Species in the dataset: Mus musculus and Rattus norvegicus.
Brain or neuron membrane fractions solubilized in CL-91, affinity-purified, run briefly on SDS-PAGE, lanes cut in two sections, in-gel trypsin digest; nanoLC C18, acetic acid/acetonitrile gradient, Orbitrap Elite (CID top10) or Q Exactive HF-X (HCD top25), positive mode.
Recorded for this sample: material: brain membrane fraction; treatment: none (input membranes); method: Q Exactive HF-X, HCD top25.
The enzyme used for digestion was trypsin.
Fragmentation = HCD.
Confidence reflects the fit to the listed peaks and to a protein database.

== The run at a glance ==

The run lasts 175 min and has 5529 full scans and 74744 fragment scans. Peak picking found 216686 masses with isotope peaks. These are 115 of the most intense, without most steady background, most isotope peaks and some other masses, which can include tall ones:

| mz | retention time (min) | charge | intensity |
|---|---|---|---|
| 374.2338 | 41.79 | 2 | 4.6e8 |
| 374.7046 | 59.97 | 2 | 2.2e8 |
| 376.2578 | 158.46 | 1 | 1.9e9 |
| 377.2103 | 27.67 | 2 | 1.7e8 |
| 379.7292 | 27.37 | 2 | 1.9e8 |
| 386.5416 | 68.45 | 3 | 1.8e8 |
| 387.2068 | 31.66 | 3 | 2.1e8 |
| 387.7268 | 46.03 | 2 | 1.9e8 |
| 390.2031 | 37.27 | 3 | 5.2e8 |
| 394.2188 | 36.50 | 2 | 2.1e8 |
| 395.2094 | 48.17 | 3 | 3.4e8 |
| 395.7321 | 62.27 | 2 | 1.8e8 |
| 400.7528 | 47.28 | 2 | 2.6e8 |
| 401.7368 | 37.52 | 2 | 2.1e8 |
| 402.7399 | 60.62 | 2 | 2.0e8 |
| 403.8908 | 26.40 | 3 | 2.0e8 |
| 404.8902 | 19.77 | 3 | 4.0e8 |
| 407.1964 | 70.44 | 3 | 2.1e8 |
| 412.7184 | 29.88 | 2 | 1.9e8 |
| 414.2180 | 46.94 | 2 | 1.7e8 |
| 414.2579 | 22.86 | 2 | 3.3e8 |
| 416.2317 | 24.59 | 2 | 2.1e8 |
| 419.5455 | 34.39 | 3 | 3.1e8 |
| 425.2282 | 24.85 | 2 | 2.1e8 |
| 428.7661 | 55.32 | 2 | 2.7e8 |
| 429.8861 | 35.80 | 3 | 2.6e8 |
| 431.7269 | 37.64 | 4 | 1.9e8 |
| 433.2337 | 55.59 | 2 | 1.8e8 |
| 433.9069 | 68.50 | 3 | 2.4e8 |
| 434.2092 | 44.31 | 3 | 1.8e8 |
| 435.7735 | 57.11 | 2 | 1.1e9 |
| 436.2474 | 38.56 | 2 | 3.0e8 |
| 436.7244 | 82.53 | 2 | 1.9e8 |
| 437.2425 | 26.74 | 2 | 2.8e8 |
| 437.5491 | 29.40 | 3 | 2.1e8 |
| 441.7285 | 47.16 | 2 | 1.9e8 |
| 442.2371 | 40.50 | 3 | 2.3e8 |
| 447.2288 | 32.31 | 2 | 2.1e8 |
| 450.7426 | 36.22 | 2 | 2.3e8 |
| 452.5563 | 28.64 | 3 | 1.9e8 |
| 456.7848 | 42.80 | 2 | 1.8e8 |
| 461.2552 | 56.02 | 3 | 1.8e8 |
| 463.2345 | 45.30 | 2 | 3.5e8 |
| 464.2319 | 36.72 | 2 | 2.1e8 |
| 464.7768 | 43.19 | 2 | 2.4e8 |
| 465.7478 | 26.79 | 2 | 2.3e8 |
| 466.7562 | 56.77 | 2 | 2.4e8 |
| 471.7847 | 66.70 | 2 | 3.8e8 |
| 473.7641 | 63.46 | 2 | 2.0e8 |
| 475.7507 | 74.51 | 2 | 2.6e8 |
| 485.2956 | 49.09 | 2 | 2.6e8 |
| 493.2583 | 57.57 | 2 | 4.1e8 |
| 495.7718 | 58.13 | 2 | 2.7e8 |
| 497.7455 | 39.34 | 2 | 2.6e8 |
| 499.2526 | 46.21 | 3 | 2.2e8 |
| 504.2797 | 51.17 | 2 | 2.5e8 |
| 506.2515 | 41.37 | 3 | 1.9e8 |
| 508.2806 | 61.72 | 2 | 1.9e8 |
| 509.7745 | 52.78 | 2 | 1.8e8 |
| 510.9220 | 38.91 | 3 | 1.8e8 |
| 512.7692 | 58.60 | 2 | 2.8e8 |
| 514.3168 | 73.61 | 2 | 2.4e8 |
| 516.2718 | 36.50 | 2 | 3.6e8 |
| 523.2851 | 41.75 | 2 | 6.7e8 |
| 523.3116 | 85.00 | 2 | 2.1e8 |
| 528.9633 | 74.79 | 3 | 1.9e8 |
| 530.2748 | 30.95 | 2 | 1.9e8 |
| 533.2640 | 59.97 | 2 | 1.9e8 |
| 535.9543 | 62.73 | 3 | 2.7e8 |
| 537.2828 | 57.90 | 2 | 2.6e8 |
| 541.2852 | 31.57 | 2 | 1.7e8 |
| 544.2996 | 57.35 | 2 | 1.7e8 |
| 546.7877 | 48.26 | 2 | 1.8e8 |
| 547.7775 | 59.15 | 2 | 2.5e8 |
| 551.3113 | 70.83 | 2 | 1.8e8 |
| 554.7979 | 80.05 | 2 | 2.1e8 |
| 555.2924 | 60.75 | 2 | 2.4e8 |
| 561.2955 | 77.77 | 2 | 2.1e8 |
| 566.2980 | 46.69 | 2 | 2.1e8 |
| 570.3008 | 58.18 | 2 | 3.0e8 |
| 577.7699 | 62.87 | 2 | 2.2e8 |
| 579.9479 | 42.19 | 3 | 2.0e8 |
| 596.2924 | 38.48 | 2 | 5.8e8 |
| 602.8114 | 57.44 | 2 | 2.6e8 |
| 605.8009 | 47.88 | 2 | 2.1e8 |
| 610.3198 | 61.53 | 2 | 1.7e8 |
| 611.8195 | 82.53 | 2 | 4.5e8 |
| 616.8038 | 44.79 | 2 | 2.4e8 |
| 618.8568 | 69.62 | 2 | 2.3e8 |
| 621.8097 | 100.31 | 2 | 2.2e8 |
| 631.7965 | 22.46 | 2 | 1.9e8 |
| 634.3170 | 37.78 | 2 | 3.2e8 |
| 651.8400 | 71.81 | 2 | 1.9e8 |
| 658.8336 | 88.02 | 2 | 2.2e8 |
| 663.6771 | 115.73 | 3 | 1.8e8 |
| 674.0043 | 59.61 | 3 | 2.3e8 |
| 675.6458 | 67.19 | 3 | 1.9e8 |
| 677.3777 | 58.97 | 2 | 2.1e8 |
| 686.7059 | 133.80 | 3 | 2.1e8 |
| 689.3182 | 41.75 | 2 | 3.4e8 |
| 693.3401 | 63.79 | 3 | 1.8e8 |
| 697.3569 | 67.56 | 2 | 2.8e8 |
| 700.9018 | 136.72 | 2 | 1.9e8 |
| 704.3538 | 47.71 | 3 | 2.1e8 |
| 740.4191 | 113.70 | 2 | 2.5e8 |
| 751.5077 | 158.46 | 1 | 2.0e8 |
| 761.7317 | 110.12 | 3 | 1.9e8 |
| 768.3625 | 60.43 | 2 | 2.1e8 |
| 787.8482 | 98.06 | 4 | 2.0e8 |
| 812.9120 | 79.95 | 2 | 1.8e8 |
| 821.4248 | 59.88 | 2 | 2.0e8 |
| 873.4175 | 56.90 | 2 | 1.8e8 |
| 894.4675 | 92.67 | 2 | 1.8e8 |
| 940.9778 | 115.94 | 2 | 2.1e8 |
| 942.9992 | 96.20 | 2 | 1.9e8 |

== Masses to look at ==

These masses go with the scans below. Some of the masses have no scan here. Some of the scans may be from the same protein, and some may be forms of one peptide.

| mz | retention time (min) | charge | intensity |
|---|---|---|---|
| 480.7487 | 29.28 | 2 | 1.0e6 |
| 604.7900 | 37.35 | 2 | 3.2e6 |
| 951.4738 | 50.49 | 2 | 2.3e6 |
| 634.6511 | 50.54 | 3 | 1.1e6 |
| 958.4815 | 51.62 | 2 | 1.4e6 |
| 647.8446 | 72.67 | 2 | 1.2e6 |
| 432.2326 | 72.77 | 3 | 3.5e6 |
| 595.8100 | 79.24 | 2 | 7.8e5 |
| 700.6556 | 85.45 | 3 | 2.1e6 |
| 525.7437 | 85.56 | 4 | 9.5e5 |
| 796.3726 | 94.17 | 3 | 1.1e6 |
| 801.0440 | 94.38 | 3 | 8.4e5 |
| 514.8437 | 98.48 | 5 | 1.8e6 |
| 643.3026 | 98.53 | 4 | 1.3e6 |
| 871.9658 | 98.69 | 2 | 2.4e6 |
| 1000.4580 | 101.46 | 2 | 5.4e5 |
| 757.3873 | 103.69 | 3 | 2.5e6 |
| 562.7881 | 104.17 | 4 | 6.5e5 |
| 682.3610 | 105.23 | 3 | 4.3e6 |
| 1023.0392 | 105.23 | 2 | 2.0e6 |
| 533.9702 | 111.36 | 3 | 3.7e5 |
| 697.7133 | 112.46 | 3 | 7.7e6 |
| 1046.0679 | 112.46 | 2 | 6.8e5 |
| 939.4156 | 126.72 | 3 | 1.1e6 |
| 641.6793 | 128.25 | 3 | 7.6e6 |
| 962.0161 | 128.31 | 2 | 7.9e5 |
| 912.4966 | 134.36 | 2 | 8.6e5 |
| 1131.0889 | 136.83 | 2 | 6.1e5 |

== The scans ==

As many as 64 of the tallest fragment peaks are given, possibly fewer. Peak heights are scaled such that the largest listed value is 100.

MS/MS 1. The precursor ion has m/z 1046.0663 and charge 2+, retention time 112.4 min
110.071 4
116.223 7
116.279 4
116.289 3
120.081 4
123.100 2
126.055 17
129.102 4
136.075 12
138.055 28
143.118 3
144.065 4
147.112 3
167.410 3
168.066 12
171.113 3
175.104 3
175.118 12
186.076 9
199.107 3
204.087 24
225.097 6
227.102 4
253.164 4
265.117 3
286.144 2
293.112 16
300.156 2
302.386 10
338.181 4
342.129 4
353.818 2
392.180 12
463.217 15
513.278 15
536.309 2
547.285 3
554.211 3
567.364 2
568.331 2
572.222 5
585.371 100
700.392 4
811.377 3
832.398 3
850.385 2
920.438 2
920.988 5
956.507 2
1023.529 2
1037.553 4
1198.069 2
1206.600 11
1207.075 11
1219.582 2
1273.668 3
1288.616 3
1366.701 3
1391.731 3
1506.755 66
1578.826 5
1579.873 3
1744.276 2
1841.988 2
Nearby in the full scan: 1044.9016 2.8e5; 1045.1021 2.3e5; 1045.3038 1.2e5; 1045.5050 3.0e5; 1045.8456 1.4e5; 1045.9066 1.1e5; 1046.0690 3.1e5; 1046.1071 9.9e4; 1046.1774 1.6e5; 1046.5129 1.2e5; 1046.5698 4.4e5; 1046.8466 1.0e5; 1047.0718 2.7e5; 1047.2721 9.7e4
Peak identities: 175.118 is y1 +R, 585.371 is y5, 700.392 is y6 +D, 1366.701 is y11, 513.278 is b4, 1391.731 is b11, 1506.755 is b12 +D, 567.364 is y5-H2O, 253.164 is b2-NH3, 1037.553 is prec-NH3^2, 171.113 is int(PT-CO), 199.107 is int(PT), 342.129 is int(EDP), 392.180 is int(YVE), 120.081 is immonium F, 136.075 is immonium Y
Possible sequences: {"IRQDLVFQYVEDPTIVR": "probable, 90%"}
Source protein: Plexin-A4 (Plxna4, Q80UG2)

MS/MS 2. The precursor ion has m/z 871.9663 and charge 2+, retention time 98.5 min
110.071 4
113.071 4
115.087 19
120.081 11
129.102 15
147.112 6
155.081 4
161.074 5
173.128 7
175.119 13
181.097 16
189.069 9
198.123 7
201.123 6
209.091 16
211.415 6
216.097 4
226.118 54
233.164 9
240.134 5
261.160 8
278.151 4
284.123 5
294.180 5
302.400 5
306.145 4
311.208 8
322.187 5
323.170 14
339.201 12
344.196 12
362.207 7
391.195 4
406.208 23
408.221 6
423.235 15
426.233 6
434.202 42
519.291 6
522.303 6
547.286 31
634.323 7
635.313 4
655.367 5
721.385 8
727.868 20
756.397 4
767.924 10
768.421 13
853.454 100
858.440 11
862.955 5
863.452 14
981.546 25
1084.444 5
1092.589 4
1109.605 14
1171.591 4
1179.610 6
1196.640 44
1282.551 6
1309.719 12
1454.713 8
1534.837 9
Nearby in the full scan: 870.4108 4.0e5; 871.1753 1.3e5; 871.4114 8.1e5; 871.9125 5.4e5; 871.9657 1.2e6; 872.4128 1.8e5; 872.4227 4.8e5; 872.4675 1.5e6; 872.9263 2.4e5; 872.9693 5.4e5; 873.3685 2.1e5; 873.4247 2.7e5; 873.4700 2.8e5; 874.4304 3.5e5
Peak identities: 175.119 is y1 +R, 322.187 is y2 +F, 423.235 is y3 +T, 522.303 is y4 +V, 756.397 is y6 +SF, 853.454 is y7 +P, 981.546 is y8 +K, 1109.605 is y9 +Q, 1196.640 is y10 +S, 1309.719 is y11 +L, 655.367 is y11^2, 1534.837 is y13 +PQ, 767.924 is y13^2, 209.091 is b2 +(-17.03)-QP, 306.145 is b3 +P, 434.202 is b4 +Q, 547.286 is b5 +L, 634.323 is b6 +S, 406.208 is y3-NH3, 1092.589 is y9-NH3, 1179.610 is y10-NH3, 181.097 is a2, 278.151 is a3, 519.291 is a5, 862.955 is prec-H2O^2, 863.452 is prec-NH3^2, 173.128 is int(LS-CO), 198.123 is int(PQ-CO), 201.123 is int(LS), 216.097 is int(SQ), 226.118 is int(PQ), 323.170 is int(PPQ), 339.201 is int(PQL), 344.196 is int(SQK), 426.233 is int(PQLS), 120.081 is immonium F, 768.421 is y13^2 13C
Possible sequences: {"(-17.03)-QPPQLSQKPSFVTFR": "confident, 99%"}
Source protein: Plexin-A4 (Plxna4, Q80UG2)

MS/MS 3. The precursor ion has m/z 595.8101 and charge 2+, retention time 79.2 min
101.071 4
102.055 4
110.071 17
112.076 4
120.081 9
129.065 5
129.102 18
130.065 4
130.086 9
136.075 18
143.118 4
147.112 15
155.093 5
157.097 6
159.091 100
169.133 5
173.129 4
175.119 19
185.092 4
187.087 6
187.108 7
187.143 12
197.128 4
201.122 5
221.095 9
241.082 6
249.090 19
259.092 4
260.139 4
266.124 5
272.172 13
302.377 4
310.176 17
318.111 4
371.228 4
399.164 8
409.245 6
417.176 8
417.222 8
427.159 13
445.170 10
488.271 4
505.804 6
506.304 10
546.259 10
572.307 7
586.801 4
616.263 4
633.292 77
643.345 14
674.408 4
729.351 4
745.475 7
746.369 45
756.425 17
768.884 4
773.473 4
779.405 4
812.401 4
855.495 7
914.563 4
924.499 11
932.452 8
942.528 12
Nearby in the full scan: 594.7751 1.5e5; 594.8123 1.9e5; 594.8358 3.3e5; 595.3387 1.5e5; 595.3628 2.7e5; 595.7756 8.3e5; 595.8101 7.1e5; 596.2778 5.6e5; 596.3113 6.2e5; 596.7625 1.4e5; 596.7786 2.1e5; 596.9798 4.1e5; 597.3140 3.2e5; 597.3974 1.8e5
Peak identities: 147.112 is y1 +K, 310.176 is y2 +Y, 409.245 is y3 +V, 572.307 is y4 +Y, 643.345 is y5 +A, 756.425 is y6 +I, 855.495 is y7 +V, 942.528 is y8 +S, 249.090 is b2 +M(+15.99)T, 129.102 is y1-H2O, 130.086 is y1-NH3, 185.092 is b2-CH4SO, 318.111 is b3-H2O, 417.176 is b4-H2O, 221.095 is a2, 586.801 is prec-H2O^2, 371.228 is int(SVIA), 136.075 is immonium Y
Possible sequences: {"M(+15.99)TSVIAYVYK": "confident, 99%"}
Source protein: Plexin-A4 (Plxna4, Q80UG2)

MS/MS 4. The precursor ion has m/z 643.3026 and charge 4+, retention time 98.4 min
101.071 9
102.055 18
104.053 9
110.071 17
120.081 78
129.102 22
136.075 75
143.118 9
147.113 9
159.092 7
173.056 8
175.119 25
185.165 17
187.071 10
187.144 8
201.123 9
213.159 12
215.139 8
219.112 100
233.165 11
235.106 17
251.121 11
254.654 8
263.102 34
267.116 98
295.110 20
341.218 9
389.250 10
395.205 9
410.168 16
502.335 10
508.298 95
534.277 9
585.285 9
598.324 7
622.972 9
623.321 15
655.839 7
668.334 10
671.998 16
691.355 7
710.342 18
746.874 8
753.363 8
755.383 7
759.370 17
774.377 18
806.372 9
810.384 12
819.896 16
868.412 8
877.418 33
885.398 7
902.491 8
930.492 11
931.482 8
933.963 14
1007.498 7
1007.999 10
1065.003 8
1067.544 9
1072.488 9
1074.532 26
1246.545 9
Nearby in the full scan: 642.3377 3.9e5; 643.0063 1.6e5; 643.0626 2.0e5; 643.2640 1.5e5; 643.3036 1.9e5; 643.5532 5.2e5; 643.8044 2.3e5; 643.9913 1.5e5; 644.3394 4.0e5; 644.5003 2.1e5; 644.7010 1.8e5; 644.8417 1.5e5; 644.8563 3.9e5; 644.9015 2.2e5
Peak identities: 175.119 is y1 +R, 508.298 is y4 +PHV, 254.654 is y4^2, 623.321 is y5 +D, 930.492 is y8 +GIH, 1067.544 is y9 +H, 534.277 is y9^2, 598.324 is y10^2 +K, 655.839 is y11^2 +D, 691.355 is y12^2 +A, 755.383 is y13^2 +Q, 819.896 is y14^2 +E, 877.418 is y15^2 +D, 585.285 is y15^3, 933.963 is y16^2 +L, 622.972 is y16^3, 1007.498 is y17^2 +F, 671.998 is y17^3, 1065.003 is y18^2 +D, 710.342 is y18^3, 759.370 is y19^3 +F, 295.110 is b2 +YM, 746.874 is y13-NH3^2, 868.412 is y15-H2O^2, 267.116 is a2, 187.071 is int(AD), 235.106 is int(FD-CO), 263.102 is int(FD), 410.168 is int(FDF), 101.071 is immonium Q, 102.055 is immonium E, 104.053 is immonium M, 110.071 is immonium H, 120.081 is immonium F, 136.075 is immonium Y, 931.482 is y8 13C, 1007.999 is y17^2 13C
Possible sequences: {"YMFDFLDEQADKHGIHDPHVR": "confident, 99%"}
Source protein: Plexin-A4 (Plxna4, Q80UG2)

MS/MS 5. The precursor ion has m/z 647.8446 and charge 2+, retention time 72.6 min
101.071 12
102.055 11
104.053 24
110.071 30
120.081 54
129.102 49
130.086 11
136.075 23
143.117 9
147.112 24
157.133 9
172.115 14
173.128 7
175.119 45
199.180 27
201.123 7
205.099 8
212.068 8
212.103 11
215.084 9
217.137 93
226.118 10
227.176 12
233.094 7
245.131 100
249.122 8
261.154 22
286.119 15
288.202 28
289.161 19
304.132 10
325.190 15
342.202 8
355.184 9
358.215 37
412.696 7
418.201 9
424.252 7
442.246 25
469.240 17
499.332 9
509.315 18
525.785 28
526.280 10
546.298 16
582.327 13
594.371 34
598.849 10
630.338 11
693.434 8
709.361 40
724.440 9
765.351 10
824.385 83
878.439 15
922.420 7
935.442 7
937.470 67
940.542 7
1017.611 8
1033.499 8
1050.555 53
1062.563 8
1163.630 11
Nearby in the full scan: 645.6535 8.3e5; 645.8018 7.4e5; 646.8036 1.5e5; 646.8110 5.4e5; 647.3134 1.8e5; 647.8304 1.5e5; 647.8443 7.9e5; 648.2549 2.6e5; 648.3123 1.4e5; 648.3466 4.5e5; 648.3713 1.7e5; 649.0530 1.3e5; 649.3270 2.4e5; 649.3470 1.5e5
Peak identities: 175.119 is y1 +R, 289.161 is y2 +N, 418.201 is y3 +E, 546.298 is y4 +K, 709.361 is y5 +Y, 355.184 is y5^2, 824.385 is y6 +D, 412.696 is y6^2, 937.470 is y7 +I, 469.240 is y7^2, 1050.555 is y8 +L, 525.785 is y8^2, 1163.630 is y9 +L, 582.327 is y9^2, 245.131 is b2 +ML, 358.215 is b3 +L, 217.137 is a2, 199.180 is int(LL-CO), 227.176 is int(LL), 342.202 is int(LID), 102.055 is immonium E, 104.053 is immonium M, 136.075 is immonium Y, 526.280 is y8^2 13C
Possible sequences: {"MLLIDYKENR": "confident, 99%"}
Source protein: Plexin-A4 (Plxna4, Q80UG2)

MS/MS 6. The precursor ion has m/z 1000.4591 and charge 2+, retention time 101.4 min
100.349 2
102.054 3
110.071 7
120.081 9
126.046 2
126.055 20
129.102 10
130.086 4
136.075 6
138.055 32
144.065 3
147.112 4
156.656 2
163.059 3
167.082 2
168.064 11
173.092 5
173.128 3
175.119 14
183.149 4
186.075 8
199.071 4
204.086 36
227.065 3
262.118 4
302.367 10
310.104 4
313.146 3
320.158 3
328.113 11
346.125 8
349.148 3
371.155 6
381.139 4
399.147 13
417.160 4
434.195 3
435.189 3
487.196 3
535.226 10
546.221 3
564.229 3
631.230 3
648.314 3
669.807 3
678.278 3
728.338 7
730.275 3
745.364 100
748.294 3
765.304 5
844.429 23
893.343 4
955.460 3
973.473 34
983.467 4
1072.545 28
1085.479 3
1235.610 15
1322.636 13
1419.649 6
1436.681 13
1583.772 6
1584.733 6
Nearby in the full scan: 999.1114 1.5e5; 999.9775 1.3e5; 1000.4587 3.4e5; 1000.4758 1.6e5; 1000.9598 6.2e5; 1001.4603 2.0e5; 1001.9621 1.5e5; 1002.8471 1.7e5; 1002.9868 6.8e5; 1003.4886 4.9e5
Peak identities: 175.119 is y1 +R, 535.226 is y4 +GC(+57.02)E(+14.02), 648.314 is y5 +I, 745.364 is y6 +P, 844.429 is y7 +V, 973.473 is y8 +E, 1072.545 is y9 +V, 1235.610 is y10 +Y, 1322.636 is y11 +S, 1436.681 is y12 +N, 1583.772 is y13 +F, 346.125 is b3 +EDT, 417.160 is b4 +A, 564.229 is b5 +F, 678.278 is b6 +N, 765.304 is b7 +S, 728.338 is y6-NH3, 955.460 is y8-H2O, 1419.649 is y12-NH3, 227.065 is b2-H2O, 328.113 is b3-H2O, 399.147 is b4-H2O, 546.221 is b5-H2O, 102.054 is a1, 173.092 is int(TA), 262.118 is int(FN), 320.158 is int(TAF), 349.148 is int(FNS), 435.189 is int(DTAF), 120.081 is immonium F, 136.075 is immonium Y
Possible sequences: {"EDTAFNSYVEVPIGC(+57.02)E(+14.02)R": "probable, 85%"}
Source protein: Plexin-A4 (Plxna4, Q80UG2)

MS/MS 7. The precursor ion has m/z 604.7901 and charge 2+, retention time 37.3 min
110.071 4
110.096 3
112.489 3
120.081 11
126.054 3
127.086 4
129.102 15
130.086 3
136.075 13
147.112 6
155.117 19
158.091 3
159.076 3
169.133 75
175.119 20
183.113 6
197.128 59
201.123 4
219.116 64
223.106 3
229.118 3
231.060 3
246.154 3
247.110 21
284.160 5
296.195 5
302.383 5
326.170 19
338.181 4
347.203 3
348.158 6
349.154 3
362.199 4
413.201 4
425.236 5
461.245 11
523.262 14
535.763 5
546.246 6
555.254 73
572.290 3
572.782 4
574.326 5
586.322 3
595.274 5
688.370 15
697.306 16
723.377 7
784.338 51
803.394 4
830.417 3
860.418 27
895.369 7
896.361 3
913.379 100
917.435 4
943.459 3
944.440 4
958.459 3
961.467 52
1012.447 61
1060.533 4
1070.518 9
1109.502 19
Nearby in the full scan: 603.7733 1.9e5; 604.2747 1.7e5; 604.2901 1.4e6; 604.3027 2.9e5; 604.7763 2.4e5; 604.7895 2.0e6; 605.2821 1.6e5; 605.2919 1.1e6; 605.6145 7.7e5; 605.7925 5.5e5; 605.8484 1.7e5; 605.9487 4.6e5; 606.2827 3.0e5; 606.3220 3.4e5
Peak identities: 175.119 is y1 +R, 338.181 is y2 +Y, 523.262 is y4 +GQ, 697.306 is y5 +C(+71.04), 349.154 is y5^2, 784.338 is y6 +S, 913.379 is y7 +E, 1012.447 is y8 +V, 1109.502 is y9 +P, 555.254 is y9^2, 197.128 is b2 +VP, 296.195 is b3 +V, 425.236 is b4 +E, 158.091 is y1-NH3, 895.369 is y7-H2O, 896.361 is y7-NH3, 546.246 is y9-H2O^2, 169.133 is a2, 201.123 is int(VE-CO), 229.118 is int(VE), 326.170 is int(PVE), 413.201 is int(PVES), 136.075 is immonium Y
Possible sequences: {"VPVESC(+71.04)GQYR": "probable, 90%"}
Source protein: Plexin-A4 (Plxna4, Q80UG2)

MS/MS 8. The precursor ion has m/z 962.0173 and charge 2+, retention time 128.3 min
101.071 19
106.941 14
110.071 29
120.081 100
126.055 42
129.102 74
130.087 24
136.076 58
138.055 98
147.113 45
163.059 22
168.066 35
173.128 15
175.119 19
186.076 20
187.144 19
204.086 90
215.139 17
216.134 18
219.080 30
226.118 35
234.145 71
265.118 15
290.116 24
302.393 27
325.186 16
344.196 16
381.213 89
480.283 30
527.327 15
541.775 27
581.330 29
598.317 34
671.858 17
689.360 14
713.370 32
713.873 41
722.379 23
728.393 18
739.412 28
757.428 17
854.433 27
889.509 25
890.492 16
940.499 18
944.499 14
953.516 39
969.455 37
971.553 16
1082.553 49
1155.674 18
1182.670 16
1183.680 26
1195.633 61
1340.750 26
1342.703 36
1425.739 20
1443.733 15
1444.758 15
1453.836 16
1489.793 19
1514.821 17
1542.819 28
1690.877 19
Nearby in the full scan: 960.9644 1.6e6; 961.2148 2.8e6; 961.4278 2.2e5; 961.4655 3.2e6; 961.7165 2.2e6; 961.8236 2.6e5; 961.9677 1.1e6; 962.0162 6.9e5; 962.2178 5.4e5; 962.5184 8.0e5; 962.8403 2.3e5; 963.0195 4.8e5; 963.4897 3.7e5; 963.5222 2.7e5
Peak identities: 147.113 is y1 +K, 234.145 is y2 +S, 381.213 is y3 +F, 480.283 is y4 +V, 581.330 is y5 +T, 728.393 is y6 +F, 215.139 is b2 +TL, 527.327 is b5 +GVR, 739.412 is b7 +PD, 854.433 is b8 +D, 969.455 is b9 +D, 1082.553 is b10 +L, 541.775 is b10^2, 1195.633 is b11 +L, 598.317 is b11^2, 1342.703 is b12 +F, 671.858 is b12^2, 1443.733 is b13 +T, 722.379 is b13^2, 1542.819 is b14 +V, 129.102 is y1-H2O, 130.087 is y1-NH3, 216.134 is y2-H2O, 1690.877 is y15-H2O, 1425.739 is b13-H2O, 713.370 is b13-H2O^2, 713.873 is b13-NH3^2, 187.144 is a2, 1514.821 is a14, 953.516 is prec-NH3^2, 120.081 is immonium F, 1444.758 is b13 13C
Possible sequences: {"TLGVRPDDDLLFTVFSK": "confident, 99%"}
Source protein: Plexin-A4 (Plxna4, Q80UG2)
Likely also present: M(+15.99)AATQIDSLC(+57.02)PQVINAALTLAARPQSK, 3+, precursor 962.17. Ions: 219.080 is b2, 290.116 is b3, 757.428 is y7, 971.553 is y9, 1155.674 is y11, 1340.750 is y13, 1453.836 is y14

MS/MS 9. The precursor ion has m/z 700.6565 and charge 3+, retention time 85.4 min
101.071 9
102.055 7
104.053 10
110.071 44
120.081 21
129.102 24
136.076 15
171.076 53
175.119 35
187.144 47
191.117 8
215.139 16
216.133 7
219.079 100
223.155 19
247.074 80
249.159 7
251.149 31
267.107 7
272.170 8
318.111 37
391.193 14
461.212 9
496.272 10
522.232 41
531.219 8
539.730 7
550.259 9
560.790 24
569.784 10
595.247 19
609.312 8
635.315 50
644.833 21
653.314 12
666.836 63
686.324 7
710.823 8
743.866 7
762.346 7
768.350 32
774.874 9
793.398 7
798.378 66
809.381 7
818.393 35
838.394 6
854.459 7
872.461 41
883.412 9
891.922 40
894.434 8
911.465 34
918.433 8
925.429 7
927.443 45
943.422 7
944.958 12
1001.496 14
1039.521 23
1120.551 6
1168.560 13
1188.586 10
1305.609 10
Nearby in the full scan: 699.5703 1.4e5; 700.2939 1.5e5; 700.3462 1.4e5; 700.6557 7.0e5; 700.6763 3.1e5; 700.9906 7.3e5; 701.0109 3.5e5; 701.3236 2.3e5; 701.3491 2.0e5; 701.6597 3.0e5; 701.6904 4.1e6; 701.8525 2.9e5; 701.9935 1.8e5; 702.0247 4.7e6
Peak identities: 175.119 is y1 +R, 391.193 is y3 +SE, 522.232 is y4 +M, 635.315 is y5 +I, 798.378 is y6 +Y, 911.465 is y7 +L, 1039.521 is y8 +Q, 1168.560 is y9 +E, 1305.609 is y10 +H, 653.314 is y10^2, 710.823 is y11^2 +D, 774.874 is y12^2 +K, 818.393 is y13^2 +S, 891.922 is y14^2 +F, 927.443 is y15^2 +A, 247.074 is b2 +DM, 318.111 is b3 +A, 531.219 is b9^2, 595.247 is b10^2 +Q, 894.434 is y7-NH3, 809.381 is y13-H2O^2, 883.412 is y14-NH3^2, 918.433 is y15-H2O^2, 219.079 is a2, 216.133 is int(SK), 267.107 is int(HE), 461.212 is int(IMSE), 101.071 is immonium Q, 102.055 is immonium E, 104.053 is immonium M, 110.071 is immonium H, 120.081 is immonium F, 136.076 is immonium Y
Possible sequences: {"DMAFSKDHEQLYIMSER": "confident, 99%"}
Source protein: Plexin-A4 (Plxna4, Q80UG2)

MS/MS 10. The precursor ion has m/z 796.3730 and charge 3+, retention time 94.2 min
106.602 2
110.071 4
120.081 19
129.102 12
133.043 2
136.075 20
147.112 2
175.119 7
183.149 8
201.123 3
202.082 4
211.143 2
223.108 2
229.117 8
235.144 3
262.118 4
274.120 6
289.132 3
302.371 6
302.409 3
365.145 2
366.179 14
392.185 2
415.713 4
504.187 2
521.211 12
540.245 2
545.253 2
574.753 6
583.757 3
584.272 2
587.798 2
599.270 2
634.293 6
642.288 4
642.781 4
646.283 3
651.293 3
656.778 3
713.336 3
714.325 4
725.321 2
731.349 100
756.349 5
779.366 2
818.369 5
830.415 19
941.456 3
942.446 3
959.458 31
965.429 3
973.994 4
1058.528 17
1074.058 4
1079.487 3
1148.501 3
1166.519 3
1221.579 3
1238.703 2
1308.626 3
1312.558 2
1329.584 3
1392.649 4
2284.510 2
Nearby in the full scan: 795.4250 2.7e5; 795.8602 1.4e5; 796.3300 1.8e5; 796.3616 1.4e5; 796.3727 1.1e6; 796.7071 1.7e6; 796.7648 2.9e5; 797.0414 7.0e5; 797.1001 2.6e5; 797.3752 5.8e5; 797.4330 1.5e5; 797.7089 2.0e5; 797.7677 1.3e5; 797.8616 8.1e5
Peak identities: 175.119 is y1 +R, 521.211 is y4 +GC(+57.02)E, 634.293 is y5 +I, 731.349 is y6 +P, 366.179 is y6^2, 830.415 is y7 +V, 415.713 is y7^2, 959.458 is y8 +E, 1058.528 is y9 +V, 1221.579 is y10 +Y, 1308.626 is y11 +S, 274.120 is b2 +LC(+57.02), 646.283 is b5 +KED, 818.369 is b7 +TA, 965.429 is b8 +F, 1079.487 is b9 +N, 540.245 is b9^2, 1166.519 is b10 +S, 583.757 is b10^2, 1329.584 is b11 +Y, 504.187 is y4-NH3, 713.336 is y6-H2O, 714.325 is y6-NH3, 941.456 is y8-H2O, 942.446 is y8-NH3, 1148.501 is b10-H2O, 574.753 is b10-H2O^2, 1312.558 is b11-NH3, 656.778 is b11-NH3^2, 183.149 is int(PI-CO), 201.123 is int(VE-CO), 202.082 is int(NS), 211.143 is int(PI), 229.117 is int(VE), 262.118 is int(FN), 289.132 is int(C(+57.02)K), 365.145 is int(NSY), 392.185 is int(YVE), 120.081 is immonium F, 133.043 is immonium C(cam), 136.075 is immonium Y
Possible sequences: {"LC(+57.02)KEDTAFNSYVEVPIGC(+57.02)ER": "confident, 99%"}
Source protein: Plexin-A4 (Plxna4, Q80UG2)

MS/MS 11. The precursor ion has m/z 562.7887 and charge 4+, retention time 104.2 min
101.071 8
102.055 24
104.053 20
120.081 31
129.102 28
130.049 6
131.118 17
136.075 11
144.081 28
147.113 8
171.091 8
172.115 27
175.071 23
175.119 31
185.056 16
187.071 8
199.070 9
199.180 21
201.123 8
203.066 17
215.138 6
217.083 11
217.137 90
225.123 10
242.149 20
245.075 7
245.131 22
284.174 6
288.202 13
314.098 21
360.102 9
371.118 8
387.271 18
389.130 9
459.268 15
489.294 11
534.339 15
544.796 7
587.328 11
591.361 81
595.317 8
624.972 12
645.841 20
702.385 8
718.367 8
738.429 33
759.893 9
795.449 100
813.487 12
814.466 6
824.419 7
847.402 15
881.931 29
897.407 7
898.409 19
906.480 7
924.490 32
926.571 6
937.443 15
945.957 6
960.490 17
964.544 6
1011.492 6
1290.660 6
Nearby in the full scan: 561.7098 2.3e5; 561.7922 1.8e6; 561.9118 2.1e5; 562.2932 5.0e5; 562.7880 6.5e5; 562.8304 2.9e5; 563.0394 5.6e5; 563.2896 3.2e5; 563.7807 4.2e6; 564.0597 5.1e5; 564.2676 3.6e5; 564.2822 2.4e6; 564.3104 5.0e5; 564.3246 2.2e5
Peak identities: 175.119 is y1 +R, 489.294 is y3 +WK, 718.367 is y5 +ND, 847.402 is y6 +E, 960.490 is y7 +I, 544.796 is y8^2 +K, 595.317 is y9^2 +T, 1290.660 is y10 +T, 645.841 is y10^2, 702.385 is y11^2 +I, 759.893 is y12^2 +D, 824.419 is y13^2 +E, 881.931 is y14^2 +D, 945.957 is y15^2 +Q, 245.131 is b2 +MI, 937.443 is y15-NH3^2, 217.137 is a2, 360.102 is int(DED), 101.071 is immonium Q, 102.055 is immonium E, 104.053 is immonium M
Possible sequences: {"MILQDEDITTKIENDWKR": "confident, 99%"}
Source protein: Plexin-A4 (Plxna4, Q80UG2)
Likely also present: DSEGFGFVLR, 2+, precursor 563.78. Ions: 203.066 is b2, 288.202 is y2, 387.271 is y3, 389.130 is b4, 534.339 is y4, 591.361 is y5, 738.429 is y6, 795.449 is y7, 924.490 is y8

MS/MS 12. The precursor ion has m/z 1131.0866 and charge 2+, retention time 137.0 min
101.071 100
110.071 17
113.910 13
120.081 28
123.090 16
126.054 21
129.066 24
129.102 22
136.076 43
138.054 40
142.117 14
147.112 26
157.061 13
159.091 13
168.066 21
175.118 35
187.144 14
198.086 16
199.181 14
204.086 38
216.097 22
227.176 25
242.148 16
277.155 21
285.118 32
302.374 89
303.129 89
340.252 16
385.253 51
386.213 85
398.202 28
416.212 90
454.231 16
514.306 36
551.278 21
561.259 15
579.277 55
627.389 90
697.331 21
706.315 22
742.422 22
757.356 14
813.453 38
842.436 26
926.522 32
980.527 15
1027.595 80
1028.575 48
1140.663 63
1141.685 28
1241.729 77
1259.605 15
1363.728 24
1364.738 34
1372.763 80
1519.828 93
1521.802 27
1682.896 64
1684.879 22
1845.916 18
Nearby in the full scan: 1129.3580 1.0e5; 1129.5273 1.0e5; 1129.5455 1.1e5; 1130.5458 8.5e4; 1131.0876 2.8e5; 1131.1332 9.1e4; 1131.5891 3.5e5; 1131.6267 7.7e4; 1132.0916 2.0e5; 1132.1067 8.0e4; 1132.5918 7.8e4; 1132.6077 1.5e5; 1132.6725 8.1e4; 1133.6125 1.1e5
Peak identities: 175.118 is y1 +R, 386.213 is y3 +PN, 514.306 is y4 +K, 627.389 is y5 +L, 742.422 is y6 +D, 813.453 is y7 +A, 926.522 is y8 +L, 1027.595 is y9 +T, 1140.663 is y10 +L, 1241.729 is y11 +T, 1372.763 is y12 +M, 1519.828 is y13 +F, 1682.896 is y14 +Y, 1845.916 is y15 +Y, 303.129 is b3 +SSQ, 416.212 is b4 +L, 579.277 is b5 +Y, 157.061 is b2-H2O, 285.118 is b3-H2O, 398.202 is b4-H2O, 561.259 is b5-H2O, 551.278 is a5, 198.086 is int(SQ-H2O), 216.097 is int(SQ), 242.148 is int(QL), 277.155 is int(LY), 101.071 is immonium Q, 120.081 is immonium F, 136.076 is immonium Y, 1141.685 is y10 13C
Possible sequences: {"SSQLYYFMTLTLADLKPNR": "confident, 99%"}
Source protein: Plexin-A4 (Plxna4, Q80UG2)

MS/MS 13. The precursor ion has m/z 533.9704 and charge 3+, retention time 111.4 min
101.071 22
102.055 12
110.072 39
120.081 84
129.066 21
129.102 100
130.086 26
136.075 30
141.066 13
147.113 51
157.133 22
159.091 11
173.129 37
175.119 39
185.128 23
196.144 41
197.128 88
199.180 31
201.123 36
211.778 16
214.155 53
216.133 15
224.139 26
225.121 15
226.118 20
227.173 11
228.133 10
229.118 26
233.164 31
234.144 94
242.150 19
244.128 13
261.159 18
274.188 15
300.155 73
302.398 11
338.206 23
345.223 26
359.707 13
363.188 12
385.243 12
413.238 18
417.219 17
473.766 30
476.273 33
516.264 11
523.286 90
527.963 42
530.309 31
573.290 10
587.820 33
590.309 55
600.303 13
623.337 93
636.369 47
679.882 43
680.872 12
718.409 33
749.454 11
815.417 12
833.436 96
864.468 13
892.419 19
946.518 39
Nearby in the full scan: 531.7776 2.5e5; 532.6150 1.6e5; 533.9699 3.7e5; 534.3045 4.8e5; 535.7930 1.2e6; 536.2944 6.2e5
Peak identities: 147.113 is y1 +K, 234.144 is y2 +S, 363.188 is y3 +E, 476.273 is y4 +L, 590.309 is y5 +N, 718.409 is y6 +K, 359.707 is y6^2, 833.436 is y7 +D, 417.219 is y7^2, 946.518 is y8 +I, 473.766 is y8^2, 530.309 is y9^2 +L, 587.820 is y10^2 +D, 623.337 is y11^2 +A, 679.882 is y12^2 +L, 242.150 is b2 +QL, 129.102 is y1-H2O, 130.086 is y1-NH3, 216.133 is y2-H2O, 573.290 is y5-NH3, 815.417 is y7-H2O, 224.139 is b2-H2O, 225.121 is b2-NH3, 338.206 is b3-NH3, 523.286 is b5-H2O, 636.369 is b6-H2O, 749.454 is b7-H2O, 101.071 is a1, 214.155 is a2, 527.963 is prec-H2O^3, 157.133 is int(LA-CO), 185.128 is int(LA), 199.180 is int(LL-CO), 201.123 is int(DL-CO), 227.173 is int(LL), 228.133 is int(NL), 229.118 is int(DL), 244.128 is int(DK), 300.155 is int(LAD), 413.238 is int(LLAD), 102.055 is immonium E
Possible sequences: {"QLLADLIDKNLESK": "confident, 99%"}
Source protein: Plexin-A4 (Plxna4, Q80UG2)

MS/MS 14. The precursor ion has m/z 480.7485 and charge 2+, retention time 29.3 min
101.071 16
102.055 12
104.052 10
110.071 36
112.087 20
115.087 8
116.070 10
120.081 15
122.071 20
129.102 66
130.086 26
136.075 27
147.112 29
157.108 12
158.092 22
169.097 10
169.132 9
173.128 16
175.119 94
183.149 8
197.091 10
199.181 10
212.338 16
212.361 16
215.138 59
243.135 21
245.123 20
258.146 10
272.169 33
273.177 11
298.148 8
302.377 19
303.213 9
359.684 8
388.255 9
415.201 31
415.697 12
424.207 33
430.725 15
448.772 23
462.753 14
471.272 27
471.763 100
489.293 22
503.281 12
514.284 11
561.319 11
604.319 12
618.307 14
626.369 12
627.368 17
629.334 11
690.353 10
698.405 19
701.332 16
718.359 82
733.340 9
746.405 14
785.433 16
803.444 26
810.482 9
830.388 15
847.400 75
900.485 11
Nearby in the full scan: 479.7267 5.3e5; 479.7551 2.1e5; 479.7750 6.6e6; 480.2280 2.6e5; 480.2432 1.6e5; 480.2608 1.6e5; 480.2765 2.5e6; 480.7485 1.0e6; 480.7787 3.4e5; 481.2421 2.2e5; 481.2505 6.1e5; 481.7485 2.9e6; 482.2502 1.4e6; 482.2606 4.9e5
Relative to scan 11, this peptide measures about 1287.64 Da lighter. Recurring here: scan 11's y1, y3, y5 and y6.
Peak identities: 175.119 is y1 +R, 303.213 is y2 +K, 489.293 is y3 +W, 604.319 is y4 +D, 718.359 is y5 +N, 359.684 is y5^2, 847.400 is y6 +E, 424.207 is y6^2, 243.135 is b2 +IE, 157.108 is y1-H2O, 158.092 is y1-NH3, 701.332 is y5-NH3, 830.388 is y6-NH3, 415.201 is y6-H2O^2, 415.697 is y6-NH3^2, 215.138 is a2, 102.055 is immonium E, 112.087 is immonium R-NH3
Possible sequences: {"IENDWKR": "confident, 99%"}
Source protein: Plexin-A4 (Plxna4, Q80UG2)

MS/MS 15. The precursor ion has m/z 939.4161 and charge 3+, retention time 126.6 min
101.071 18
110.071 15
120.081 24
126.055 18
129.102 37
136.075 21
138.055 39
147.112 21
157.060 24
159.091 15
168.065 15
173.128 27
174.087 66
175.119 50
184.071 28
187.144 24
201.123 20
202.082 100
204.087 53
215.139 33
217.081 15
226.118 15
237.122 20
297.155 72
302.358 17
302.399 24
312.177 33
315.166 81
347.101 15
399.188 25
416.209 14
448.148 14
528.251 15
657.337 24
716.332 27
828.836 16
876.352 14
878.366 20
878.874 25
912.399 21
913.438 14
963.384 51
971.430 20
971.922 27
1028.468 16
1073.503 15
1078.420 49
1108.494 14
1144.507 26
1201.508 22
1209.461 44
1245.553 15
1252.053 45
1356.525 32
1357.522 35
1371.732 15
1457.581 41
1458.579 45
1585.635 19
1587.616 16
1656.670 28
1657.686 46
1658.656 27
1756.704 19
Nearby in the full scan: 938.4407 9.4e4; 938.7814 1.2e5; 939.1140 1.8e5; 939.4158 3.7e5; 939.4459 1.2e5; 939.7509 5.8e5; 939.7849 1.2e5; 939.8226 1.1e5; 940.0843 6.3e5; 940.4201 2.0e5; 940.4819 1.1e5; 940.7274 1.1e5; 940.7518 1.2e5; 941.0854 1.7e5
Peak identities: 175.119 is y1 +R, 312.177 is y2 +H, 528.251 is y4 +SE, 716.332 is y6 +ST, 876.352 is y7 +C(+57.02), 963.384 is y8 +S, 1078.420 is y9 +D, 1209.461 is y10 +M, 1356.525 is y11 +F, 1457.581 is y12 +T, 1585.635 is y13 +Q, 1656.670 is y14 +A, 828.836 is y14^2, 878.366 is y15^2 +V, 971.430 is y17^2 +SV, 202.082 is b2 +NS, 315.166 is b3 +I, 416.209 is b4 +T, 184.071 is b2-H2O, 297.155 is b3-H2O, 399.188 is b4-NH3, 174.087 is a2, 173.128 is int(SI-CO), 187.144 is int(IT-CO), 201.123 is int(SI), 215.139 is int(IT), 217.081 is int(TD), 347.101 is int(DAC(+57.02)), 448.148 is int(TDAC(+57.02)), 101.071 is immonium Q, 110.071 is immonium H, 120.081 is immonium F, 878.874 is y15^2 13C, 971.922 is y17^2 13C, 1357.522 is y11 13C, 1458.579 is y12 13C, 1657.686 is y14 13C
Possible sequences: {"NSITDAC(+57.02)LSVVAQTFMDSC(+57.02)STSEHR": "confident, 99%"}
Source protein: Plexin-A4 (Plxna4, Q80UG2) (or a close relative)

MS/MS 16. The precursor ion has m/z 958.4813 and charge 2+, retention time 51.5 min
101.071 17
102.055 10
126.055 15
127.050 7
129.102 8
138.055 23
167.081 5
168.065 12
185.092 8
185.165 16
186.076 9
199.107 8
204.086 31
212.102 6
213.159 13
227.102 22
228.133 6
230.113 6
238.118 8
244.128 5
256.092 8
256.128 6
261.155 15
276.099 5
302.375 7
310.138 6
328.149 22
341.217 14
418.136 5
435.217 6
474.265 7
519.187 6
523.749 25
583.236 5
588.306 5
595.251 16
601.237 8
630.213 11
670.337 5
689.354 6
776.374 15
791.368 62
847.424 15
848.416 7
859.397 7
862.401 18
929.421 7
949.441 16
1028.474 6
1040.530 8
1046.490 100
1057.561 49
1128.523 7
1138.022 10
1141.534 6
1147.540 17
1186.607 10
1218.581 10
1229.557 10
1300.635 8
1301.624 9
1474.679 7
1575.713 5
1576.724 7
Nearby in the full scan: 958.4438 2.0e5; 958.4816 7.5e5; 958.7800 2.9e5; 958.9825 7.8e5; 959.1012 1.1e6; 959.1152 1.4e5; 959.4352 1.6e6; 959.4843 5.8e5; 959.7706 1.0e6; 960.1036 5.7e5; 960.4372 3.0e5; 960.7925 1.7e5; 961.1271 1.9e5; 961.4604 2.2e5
Peak identities: 261.155 is y2 +NK, 474.265 is y4 +NV, 588.306 is y5 +N, 689.354 is y6 +T, 847.424 is y8 +AS, 1057.561 is y10 +PL, 1474.679 is y13 +C(+57.02)NE(+14.02), 213.159 is b2 +IV, 341.217 is b3 +Q, 859.397 is b7, 129.102 is y1-H2O, 244.128 is y2-NH3, 1040.530 is y10-NH3, 185.165 is a2, 418.136 is int(C(+57.02)NE(+14.02)), 519.187 is int(TC(+57.02)NE(+14.02)), 101.071 is immonium Q, 848.416 is y8 13C
Possible sequences: {"IVQTC(+57.02)NE(+14.02)PLASTNNVNK": "possible, 50%"}
Source protein: Plexin-A4 (Plxna4, Q80UG2), if the peptide is right

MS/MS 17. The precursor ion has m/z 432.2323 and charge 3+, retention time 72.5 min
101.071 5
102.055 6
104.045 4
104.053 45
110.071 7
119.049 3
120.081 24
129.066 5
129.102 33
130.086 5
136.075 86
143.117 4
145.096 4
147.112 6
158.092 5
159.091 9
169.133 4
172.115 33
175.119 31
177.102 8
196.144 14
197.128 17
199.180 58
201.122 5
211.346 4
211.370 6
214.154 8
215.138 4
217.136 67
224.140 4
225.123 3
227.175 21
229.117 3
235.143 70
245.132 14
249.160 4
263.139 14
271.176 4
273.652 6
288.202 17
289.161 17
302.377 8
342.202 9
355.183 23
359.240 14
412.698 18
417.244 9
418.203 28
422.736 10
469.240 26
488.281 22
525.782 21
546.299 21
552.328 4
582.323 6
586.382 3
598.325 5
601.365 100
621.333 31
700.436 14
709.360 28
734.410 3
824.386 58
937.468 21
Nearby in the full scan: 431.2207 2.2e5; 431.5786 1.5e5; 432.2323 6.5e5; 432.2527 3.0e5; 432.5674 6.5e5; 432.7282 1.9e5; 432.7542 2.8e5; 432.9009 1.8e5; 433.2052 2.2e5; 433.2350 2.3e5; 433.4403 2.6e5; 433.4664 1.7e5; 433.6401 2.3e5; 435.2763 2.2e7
The same neutral mass as scan 5, in a different charge state and at about the same time. The peaks in common include that scan's y5, y5^2, y6, y6^2, y7, y7^2, y8^2 and y9^2.
Peak identities: 175.119 is y1 +R, 289.161 is y2 +N, 418.203 is y3 +E, 546.299 is y4 +K, 273.652 is y4^2, 709.360 is y5 +Y, 355.183 is y5^2, 824.386 is y6 +D, 412.698 is y6^2, 937.468 is y7 +I, 469.240 is y7^2, 525.782 is y8^2 +L, 582.323 is y9^2 +L, 245.132 is b2 +ML, 158.092 is y1-NH3, 217.136 is a2, 199.180 is int(LL-CO), 201.122 is int(ID-CO), 227.175 is int(LL), 229.117 is int(ID), 342.202 is int(LID), 102.055 is immonium E, 104.053 is immonium M, 136.075 is immonium Y
Possible sequences: {"MLLIDYKENR": "confident, 99%"}
Source protein: Plexin-A4 (Plxna4, Q80UG2)

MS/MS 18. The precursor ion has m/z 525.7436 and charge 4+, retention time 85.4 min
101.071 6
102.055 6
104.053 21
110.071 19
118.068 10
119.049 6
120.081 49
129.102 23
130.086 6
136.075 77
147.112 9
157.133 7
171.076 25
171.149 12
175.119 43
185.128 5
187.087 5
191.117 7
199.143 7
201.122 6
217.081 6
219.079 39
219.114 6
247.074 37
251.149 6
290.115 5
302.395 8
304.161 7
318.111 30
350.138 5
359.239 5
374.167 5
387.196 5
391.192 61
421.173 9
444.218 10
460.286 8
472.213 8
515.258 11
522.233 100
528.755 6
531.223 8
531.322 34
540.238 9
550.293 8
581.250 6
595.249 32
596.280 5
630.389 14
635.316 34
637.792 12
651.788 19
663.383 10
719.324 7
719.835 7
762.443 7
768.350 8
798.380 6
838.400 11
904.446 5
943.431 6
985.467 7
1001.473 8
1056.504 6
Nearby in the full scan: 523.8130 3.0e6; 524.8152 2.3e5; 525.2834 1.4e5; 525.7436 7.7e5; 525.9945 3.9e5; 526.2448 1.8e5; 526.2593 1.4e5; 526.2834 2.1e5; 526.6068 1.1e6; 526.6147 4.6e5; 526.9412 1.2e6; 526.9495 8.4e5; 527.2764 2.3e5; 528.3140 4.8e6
Same neutral mass as scan 9, in a different charge state and at about the same time. Shared peaks include scan 9's b3, b9^2, b10^2, y1, y3, y4, y5 and y6.
Peak identities: 175.119 is y1 +R, 304.161 is y2 +E, 391.192 is y3 +S, 522.233 is y4 +M, 635.316 is y5 +I, 798.380 is y6 +Y, 247.074 is b2 +DM, 318.111 is b3 +A, 531.223 is b9^2, 595.249 is b10^2 +Q, 651.788 is b11^2 +L, 374.167 is y3-NH3, 219.079 is a2, 290.115 is a3, 191.117 is int(AF-CO), 217.081 is int(SE), 219.114 is int(AF), 101.071 is immonium Q, 102.055 is immonium E, 104.053 is immonium M, 110.071 is immonium H, 120.081 is immonium F, 136.075 is immonium Y
Possible sequences: {"DMAFSKDHEQLYIMSER": "confident, 99%"}
Source protein: Plexin-A4 (Plxna4, Q80UG2)

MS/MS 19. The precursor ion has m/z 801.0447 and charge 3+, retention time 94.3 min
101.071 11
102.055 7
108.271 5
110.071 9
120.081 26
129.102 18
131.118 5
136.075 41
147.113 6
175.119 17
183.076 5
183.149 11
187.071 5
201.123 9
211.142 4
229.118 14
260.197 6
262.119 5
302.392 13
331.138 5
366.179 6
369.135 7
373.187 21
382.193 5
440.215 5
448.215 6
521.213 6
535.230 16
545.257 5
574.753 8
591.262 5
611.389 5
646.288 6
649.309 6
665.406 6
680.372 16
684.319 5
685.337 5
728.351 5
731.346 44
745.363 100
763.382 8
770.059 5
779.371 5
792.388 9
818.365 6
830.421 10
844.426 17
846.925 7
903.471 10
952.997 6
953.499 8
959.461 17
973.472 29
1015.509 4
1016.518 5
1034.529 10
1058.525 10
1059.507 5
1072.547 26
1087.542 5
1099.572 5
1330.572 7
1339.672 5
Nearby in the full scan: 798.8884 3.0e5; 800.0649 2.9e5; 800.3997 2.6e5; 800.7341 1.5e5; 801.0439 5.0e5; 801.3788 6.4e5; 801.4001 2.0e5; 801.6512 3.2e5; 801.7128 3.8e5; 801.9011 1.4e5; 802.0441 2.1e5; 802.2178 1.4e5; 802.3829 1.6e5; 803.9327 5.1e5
Peak identities: 175.119 is y1 +R, 535.230 is y4 +GC(+57.02)E(+14.02), 745.363 is y6 +PI, 373.187 is y6^2, 844.426 is y7 +V, 973.472 is y8 +E, 1072.547 is y9 +V, 792.388 is y13^2, 646.288 is b5, 818.365 is b7 +TA, 728.351 is y6-NH3, 574.753 is b10-H2O^2, 183.149 is int(PI-CO), 201.123 is int(VE-CO), 211.142 is int(PI), 229.118 is int(VE), 262.119 is int(FN), 331.138 is int(IGC(+57.02)), 102.055 is immonium E, 120.081 is immonium F, 136.075 is immonium Y
Possible sequences: {"LC(+57.02)KEDTAFNSYVEVPIGC(+57.02)E(+14.02)R": "unlikely, 35%"}
Source protein: Plexin-A4 (Plxna4, Q80UG2), if the peptide is right

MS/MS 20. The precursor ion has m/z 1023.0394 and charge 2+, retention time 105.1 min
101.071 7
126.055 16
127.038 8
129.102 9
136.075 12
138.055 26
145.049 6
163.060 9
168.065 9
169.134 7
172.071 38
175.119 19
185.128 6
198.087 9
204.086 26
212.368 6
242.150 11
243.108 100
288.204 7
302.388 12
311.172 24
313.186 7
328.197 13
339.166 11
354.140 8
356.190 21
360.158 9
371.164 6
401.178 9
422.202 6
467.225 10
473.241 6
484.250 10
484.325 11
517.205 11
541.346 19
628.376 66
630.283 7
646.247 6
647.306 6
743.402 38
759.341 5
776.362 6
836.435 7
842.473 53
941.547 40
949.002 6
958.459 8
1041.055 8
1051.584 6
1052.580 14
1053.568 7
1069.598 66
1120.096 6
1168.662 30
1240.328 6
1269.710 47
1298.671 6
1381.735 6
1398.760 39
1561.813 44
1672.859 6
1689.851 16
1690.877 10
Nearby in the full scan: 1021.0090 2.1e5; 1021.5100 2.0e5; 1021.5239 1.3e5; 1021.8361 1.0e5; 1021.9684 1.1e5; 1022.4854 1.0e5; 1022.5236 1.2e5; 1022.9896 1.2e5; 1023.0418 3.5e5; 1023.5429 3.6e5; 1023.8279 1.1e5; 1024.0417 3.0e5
Peak identities: 175.119 is y1 +R, 288.204 is y2 +L, 484.325 is y4 +PV, 541.346 is y5 +G, 628.376 is y6 +S, 743.402 is y7 +D, 842.473 is y8 +V, 941.547 is y9 +V, 1069.598 is y10 +Q, 1168.662 is y11 +V, 1269.710 is y12 +T, 1398.760 is y13 +E, 1561.813 is y14 +Y, 1689.851 is y15 +Q, 172.071 is b2 +GN, 243.108 is b3 +A, 356.190 is b4 +L, 484.250 is b5 +Q, 647.306 is b6 +Y, 776.362 is b7 +E, 1051.584 is y10-H2O, 1052.580 is y10-NH3, 1381.735 is y13-NH3, 1672.859 is y15-NH3, 836.435 is y15-H2O^2, 339.166 is b4-NH3, 467.225 is b5-NH3, 630.283 is b6-NH3, 759.341 is b7-NH3, 958.459 is b9-H2O, 328.197 is a4, 185.128 is int(AL), 242.150 is int(LQ), 313.186 is int(ALQ), 101.071 is immonium Q, 136.075 is immonium Y, 1053.568 is y10-NH3 13C, 1690.877 is y15 13C
Possible sequences: {"GNALQYETVQVVDSGPVLR": "confident, 99%"}
Source protein: Plexin-A4 (Plxna4, Q80UG2)

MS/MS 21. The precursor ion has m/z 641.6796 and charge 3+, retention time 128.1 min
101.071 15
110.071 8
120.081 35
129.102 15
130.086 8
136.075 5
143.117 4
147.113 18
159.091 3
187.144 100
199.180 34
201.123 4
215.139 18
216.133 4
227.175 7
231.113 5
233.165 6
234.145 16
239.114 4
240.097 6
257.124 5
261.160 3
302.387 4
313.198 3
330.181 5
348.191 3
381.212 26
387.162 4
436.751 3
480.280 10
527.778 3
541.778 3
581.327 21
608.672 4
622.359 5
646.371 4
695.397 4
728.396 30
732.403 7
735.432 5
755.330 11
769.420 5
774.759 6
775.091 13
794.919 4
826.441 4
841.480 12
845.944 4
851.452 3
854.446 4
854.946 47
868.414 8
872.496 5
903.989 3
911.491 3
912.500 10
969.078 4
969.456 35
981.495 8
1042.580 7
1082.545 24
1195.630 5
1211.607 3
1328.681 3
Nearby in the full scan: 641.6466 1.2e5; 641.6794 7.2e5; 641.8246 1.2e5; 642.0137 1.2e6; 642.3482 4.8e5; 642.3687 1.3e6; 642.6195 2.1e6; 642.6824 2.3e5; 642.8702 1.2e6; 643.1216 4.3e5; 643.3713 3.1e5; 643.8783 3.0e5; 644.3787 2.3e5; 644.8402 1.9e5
Same neutral mass as scan 8, in a different charge state and at about the same time. Shared peaks include scan 8's b10^2, b11, y1, y2, y3, y4, y5 and y6.
Peak identities: 147.113 is y1 +K, 234.145 is y2 +S, 381.212 is y3 +F, 480.280 is y4 +V, 581.327 is y5 +T, 728.396 is y6 +F, 841.480 is y7 +L, 826.441 is y14^2, 854.946 is y15^2 +G, 911.491 is y16^2 +L, 215.139 is b2 +TL, 969.456 is b9, 1082.545 is b10 +L, 541.778 is b10^2, 1195.630 is b11 +L, 129.102 is y1-H2O, 130.086 is y1-NH3, 216.133 is y2-H2O, 845.944 is y15-H2O^2, 187.144 is a2, 199.180 is int(LL-CO), 201.123 is int(TV), 227.175 is int(LL), 233.165 is int(LF-CO), 261.160 is int(LF), 313.198 is int(GVR), 330.181 is int(FTV-H2O), 348.191 is int(FTV), 120.081 is immonium F
Possible sequences: {"TLGVRPDDDLLFTVFSK": "confident, 99%"}
Source protein: Plexin-A4 (Plxna4, Q80UG2)

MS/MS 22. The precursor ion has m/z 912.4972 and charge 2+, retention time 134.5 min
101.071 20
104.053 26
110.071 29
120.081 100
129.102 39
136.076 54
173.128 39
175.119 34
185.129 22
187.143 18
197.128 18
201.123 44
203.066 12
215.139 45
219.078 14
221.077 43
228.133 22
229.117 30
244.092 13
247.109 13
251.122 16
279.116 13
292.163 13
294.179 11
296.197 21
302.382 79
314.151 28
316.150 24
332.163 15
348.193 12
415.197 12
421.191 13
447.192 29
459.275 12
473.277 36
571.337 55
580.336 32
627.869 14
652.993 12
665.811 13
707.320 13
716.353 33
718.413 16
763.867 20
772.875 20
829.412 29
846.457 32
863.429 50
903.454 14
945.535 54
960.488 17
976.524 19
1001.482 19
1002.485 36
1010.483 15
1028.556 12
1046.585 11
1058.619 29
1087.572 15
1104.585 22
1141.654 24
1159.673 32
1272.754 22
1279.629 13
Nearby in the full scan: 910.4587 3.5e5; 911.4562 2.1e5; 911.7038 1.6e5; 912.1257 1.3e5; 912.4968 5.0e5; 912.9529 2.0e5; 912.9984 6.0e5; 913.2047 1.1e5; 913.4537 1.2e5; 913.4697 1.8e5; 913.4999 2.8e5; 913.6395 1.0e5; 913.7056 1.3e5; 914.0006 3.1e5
Peak identities: 221.077 is y2 +DS, 421.191 is y4 +SL, 185.129 is b2 +LA, 348.193 is b3 +Y, 718.413 is b6 +KLE, 846.457 is b7 +Q, 945.535 is b8 +V, 473.277 is b8^2, 1058.619 is b9 +I, 1159.673 is b10 +T, 580.336 is b10^2, 1272.754 is b11 +L, 203.066 is y2-H2O, 316.150 is y3-H2O, 960.488 is y9-H2O, 1141.654 is b10-H2O, 571.337 is b10-H2O^2, 627.869 is b11-H2O^2, 314.151 is int(LMS-H2O), 332.163 is int(LMS), 447.192 is int(MSLD), 101.071 is immonium Q, 104.053 is immonium M, 136.076 is immonium Y
Possible sequences: {"LAYKLEQVITLMSLDS": "confident, 99%"}
Source protein: Plexin-A4 (Plxna4, Q80UG2)

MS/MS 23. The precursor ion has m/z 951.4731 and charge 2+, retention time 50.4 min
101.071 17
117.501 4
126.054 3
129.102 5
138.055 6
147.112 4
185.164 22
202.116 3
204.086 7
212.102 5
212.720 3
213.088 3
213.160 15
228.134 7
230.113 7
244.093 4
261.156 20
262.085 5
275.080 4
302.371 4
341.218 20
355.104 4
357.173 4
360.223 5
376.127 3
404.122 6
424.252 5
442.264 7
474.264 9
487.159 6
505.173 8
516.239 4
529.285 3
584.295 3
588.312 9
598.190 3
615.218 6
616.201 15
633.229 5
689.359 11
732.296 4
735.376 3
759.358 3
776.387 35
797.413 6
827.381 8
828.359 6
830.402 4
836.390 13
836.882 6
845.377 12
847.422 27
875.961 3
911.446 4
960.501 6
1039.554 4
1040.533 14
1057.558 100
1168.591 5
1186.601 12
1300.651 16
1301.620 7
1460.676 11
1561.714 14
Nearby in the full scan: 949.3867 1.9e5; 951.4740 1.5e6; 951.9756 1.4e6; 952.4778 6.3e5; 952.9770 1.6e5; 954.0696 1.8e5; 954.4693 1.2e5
Peak identities: 147.112 is y1 +K, 261.156 is y2 +N, 360.223 is y3 +V, 474.264 is y4 +N, 588.312 is y5 +N, 689.359 is y6 +T, 776.387 is y7 +S, 847.422 is y8 +A, 960.501 is y9 +L, 1057.558 is y10 +P, 529.285 is y10^2, 1186.601 is y11 +E, 1300.651 is y12 +N, 1460.676 is y13 +C(+57.02), 1561.714 is y14 +T, 213.160 is b2 +IV, 341.218 is b3 +Q, 442.264 is b4 +T, 845.377 is b7 +C(+57.02)NE, 129.102 is y1-H2O, 759.358 is y7-NH3, 830.402 is y8-NH3, 1039.554 is y10-H2O, 1040.533 is y10-NH3, 1168.591 is y11-H2O, 836.390 is y15-H2O^2, 836.882 is y15-NH3^2, 424.252 is b4-H2O, 827.381 is b7-H2O, 828.359 is b7-NH3, 185.164 is a2, 202.116 is int(QT-CO), 212.102 is int(QT-H2O), 228.134 is int(VQ), 230.113 is int(QT), 244.093 is int(NE), 262.085 is int(TC(+57.02)), 275.080 is int(C(+57.02)N), 376.127 is int(TC(+57.02)N), 404.122 is int(C(+57.02)NE), 505.173 is int(TC(+57.02)NE), 584.295 is int(PLASTN), 101.071 is immonium Q
Possible sequences: {"IVQTC(+57.02)NEPLASTNNVNK": "confident, 99%"}
Source protein: Plexin-A4 (Plxna4, Q80UG2)

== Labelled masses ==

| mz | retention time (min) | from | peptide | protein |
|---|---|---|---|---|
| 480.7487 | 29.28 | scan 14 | IENDWKR | Plxna4 |
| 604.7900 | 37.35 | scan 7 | VPVESC(+71.04)GQYR | Plxna4 |
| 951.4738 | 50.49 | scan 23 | IVQTC(+57.02)NEPLASTNNVNK | Plxna4 |
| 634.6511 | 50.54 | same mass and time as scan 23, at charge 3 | IVQTC(+57.02)NEPLASTNNVNK | Plxna4 |
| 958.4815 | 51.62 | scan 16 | IVQTC(+57.02)NE(+14.02)PLASTNNVNK (uncertain) | Plxna4, if the peptide is right |
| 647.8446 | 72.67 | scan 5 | MLLIDYKENR | Plxna4 |
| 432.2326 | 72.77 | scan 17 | MLLIDYKENR | Plxna4 |
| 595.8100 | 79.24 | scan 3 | M(+15.99)TSVIAYVYK | Plxna4 |
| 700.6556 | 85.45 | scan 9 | DMAFSKDHEQLYIMSER | Plxna4 |
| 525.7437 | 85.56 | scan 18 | DMAFSKDHEQLYIMSER | Plxna4 |
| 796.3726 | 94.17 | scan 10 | LC(+57.02)KEDTAFNSYVEVPIGC(+57.02)ER | Plxna4 |
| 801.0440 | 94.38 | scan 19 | LC(+57.02)KEDTAFNSYVEVPIGC(+57.02)E(+14.02)R (only a guess) | Plxna4, if the peptide is right |
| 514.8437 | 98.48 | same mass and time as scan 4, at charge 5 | YMFDFLDEQADKHGIHDPHVR | Plxna4 |
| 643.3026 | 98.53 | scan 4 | YMFDFLDEQADKHGIHDPHVR | Plxna4 |
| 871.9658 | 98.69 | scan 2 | (-17.03)-QPPQLSQKPSFVTFR | Plxna4 |
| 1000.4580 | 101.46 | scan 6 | EDTAFNSYVEVPIGC(+57.02)E(+14.02)R | Plxna4 |
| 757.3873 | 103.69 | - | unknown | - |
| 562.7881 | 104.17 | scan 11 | MILQDEDITTKIENDWKR | Plxna4 |
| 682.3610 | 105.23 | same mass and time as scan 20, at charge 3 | GNALQYETVQVVDSGPVLR | Plxna4 |
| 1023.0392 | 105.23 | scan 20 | GNALQYETVQVVDSGPVLR | Plxna4 |
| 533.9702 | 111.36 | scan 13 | QLLADLIDKNLESK | Plxna4 |
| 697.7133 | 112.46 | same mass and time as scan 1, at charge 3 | IRQDLVFQYVEDPTIVR | Plxna4 |
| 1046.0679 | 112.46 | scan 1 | IRQDLVFQYVEDPTIVR | Plxna4 |
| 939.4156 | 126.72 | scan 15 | NSITDAC(+57.02)LSVVAQTFMDSC(+57.02)STSEHR | Plxna4 (or a close relative) |
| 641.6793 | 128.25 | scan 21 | TLGVRPDDDLLFTVFSK | Plxna4 |
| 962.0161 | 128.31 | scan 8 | TLGVRPDDDLLFTVFSK | Plxna4 |
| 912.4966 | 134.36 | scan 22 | LAYKLEQVITLMSLDS | Plxna4 |
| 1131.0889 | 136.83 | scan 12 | SSQLYYFMTLTLADLKPNR | Plxna4 |

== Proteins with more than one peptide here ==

- Scans 1, 2, 3, 4, 5, 6, 7, 8, 9, 10, 11, 12, 13, 14, 15, 17, 18, 20, 21, 22 and 23: 18 peptides of Plexin-A4 (Plxna4, Q80UG2). These scans cover residues 29-43, 99-125, 282-301, 324-340, 431-440, 464-499, 504-513, 944-962, 1027-1043, 1406-1419, 1562-1579, 1714-1734, 1763-1787 and 1878-1893 of its 1893 residues. 1 of the peptides could also come from a close relative. Scans 16 and 19 may belong here too.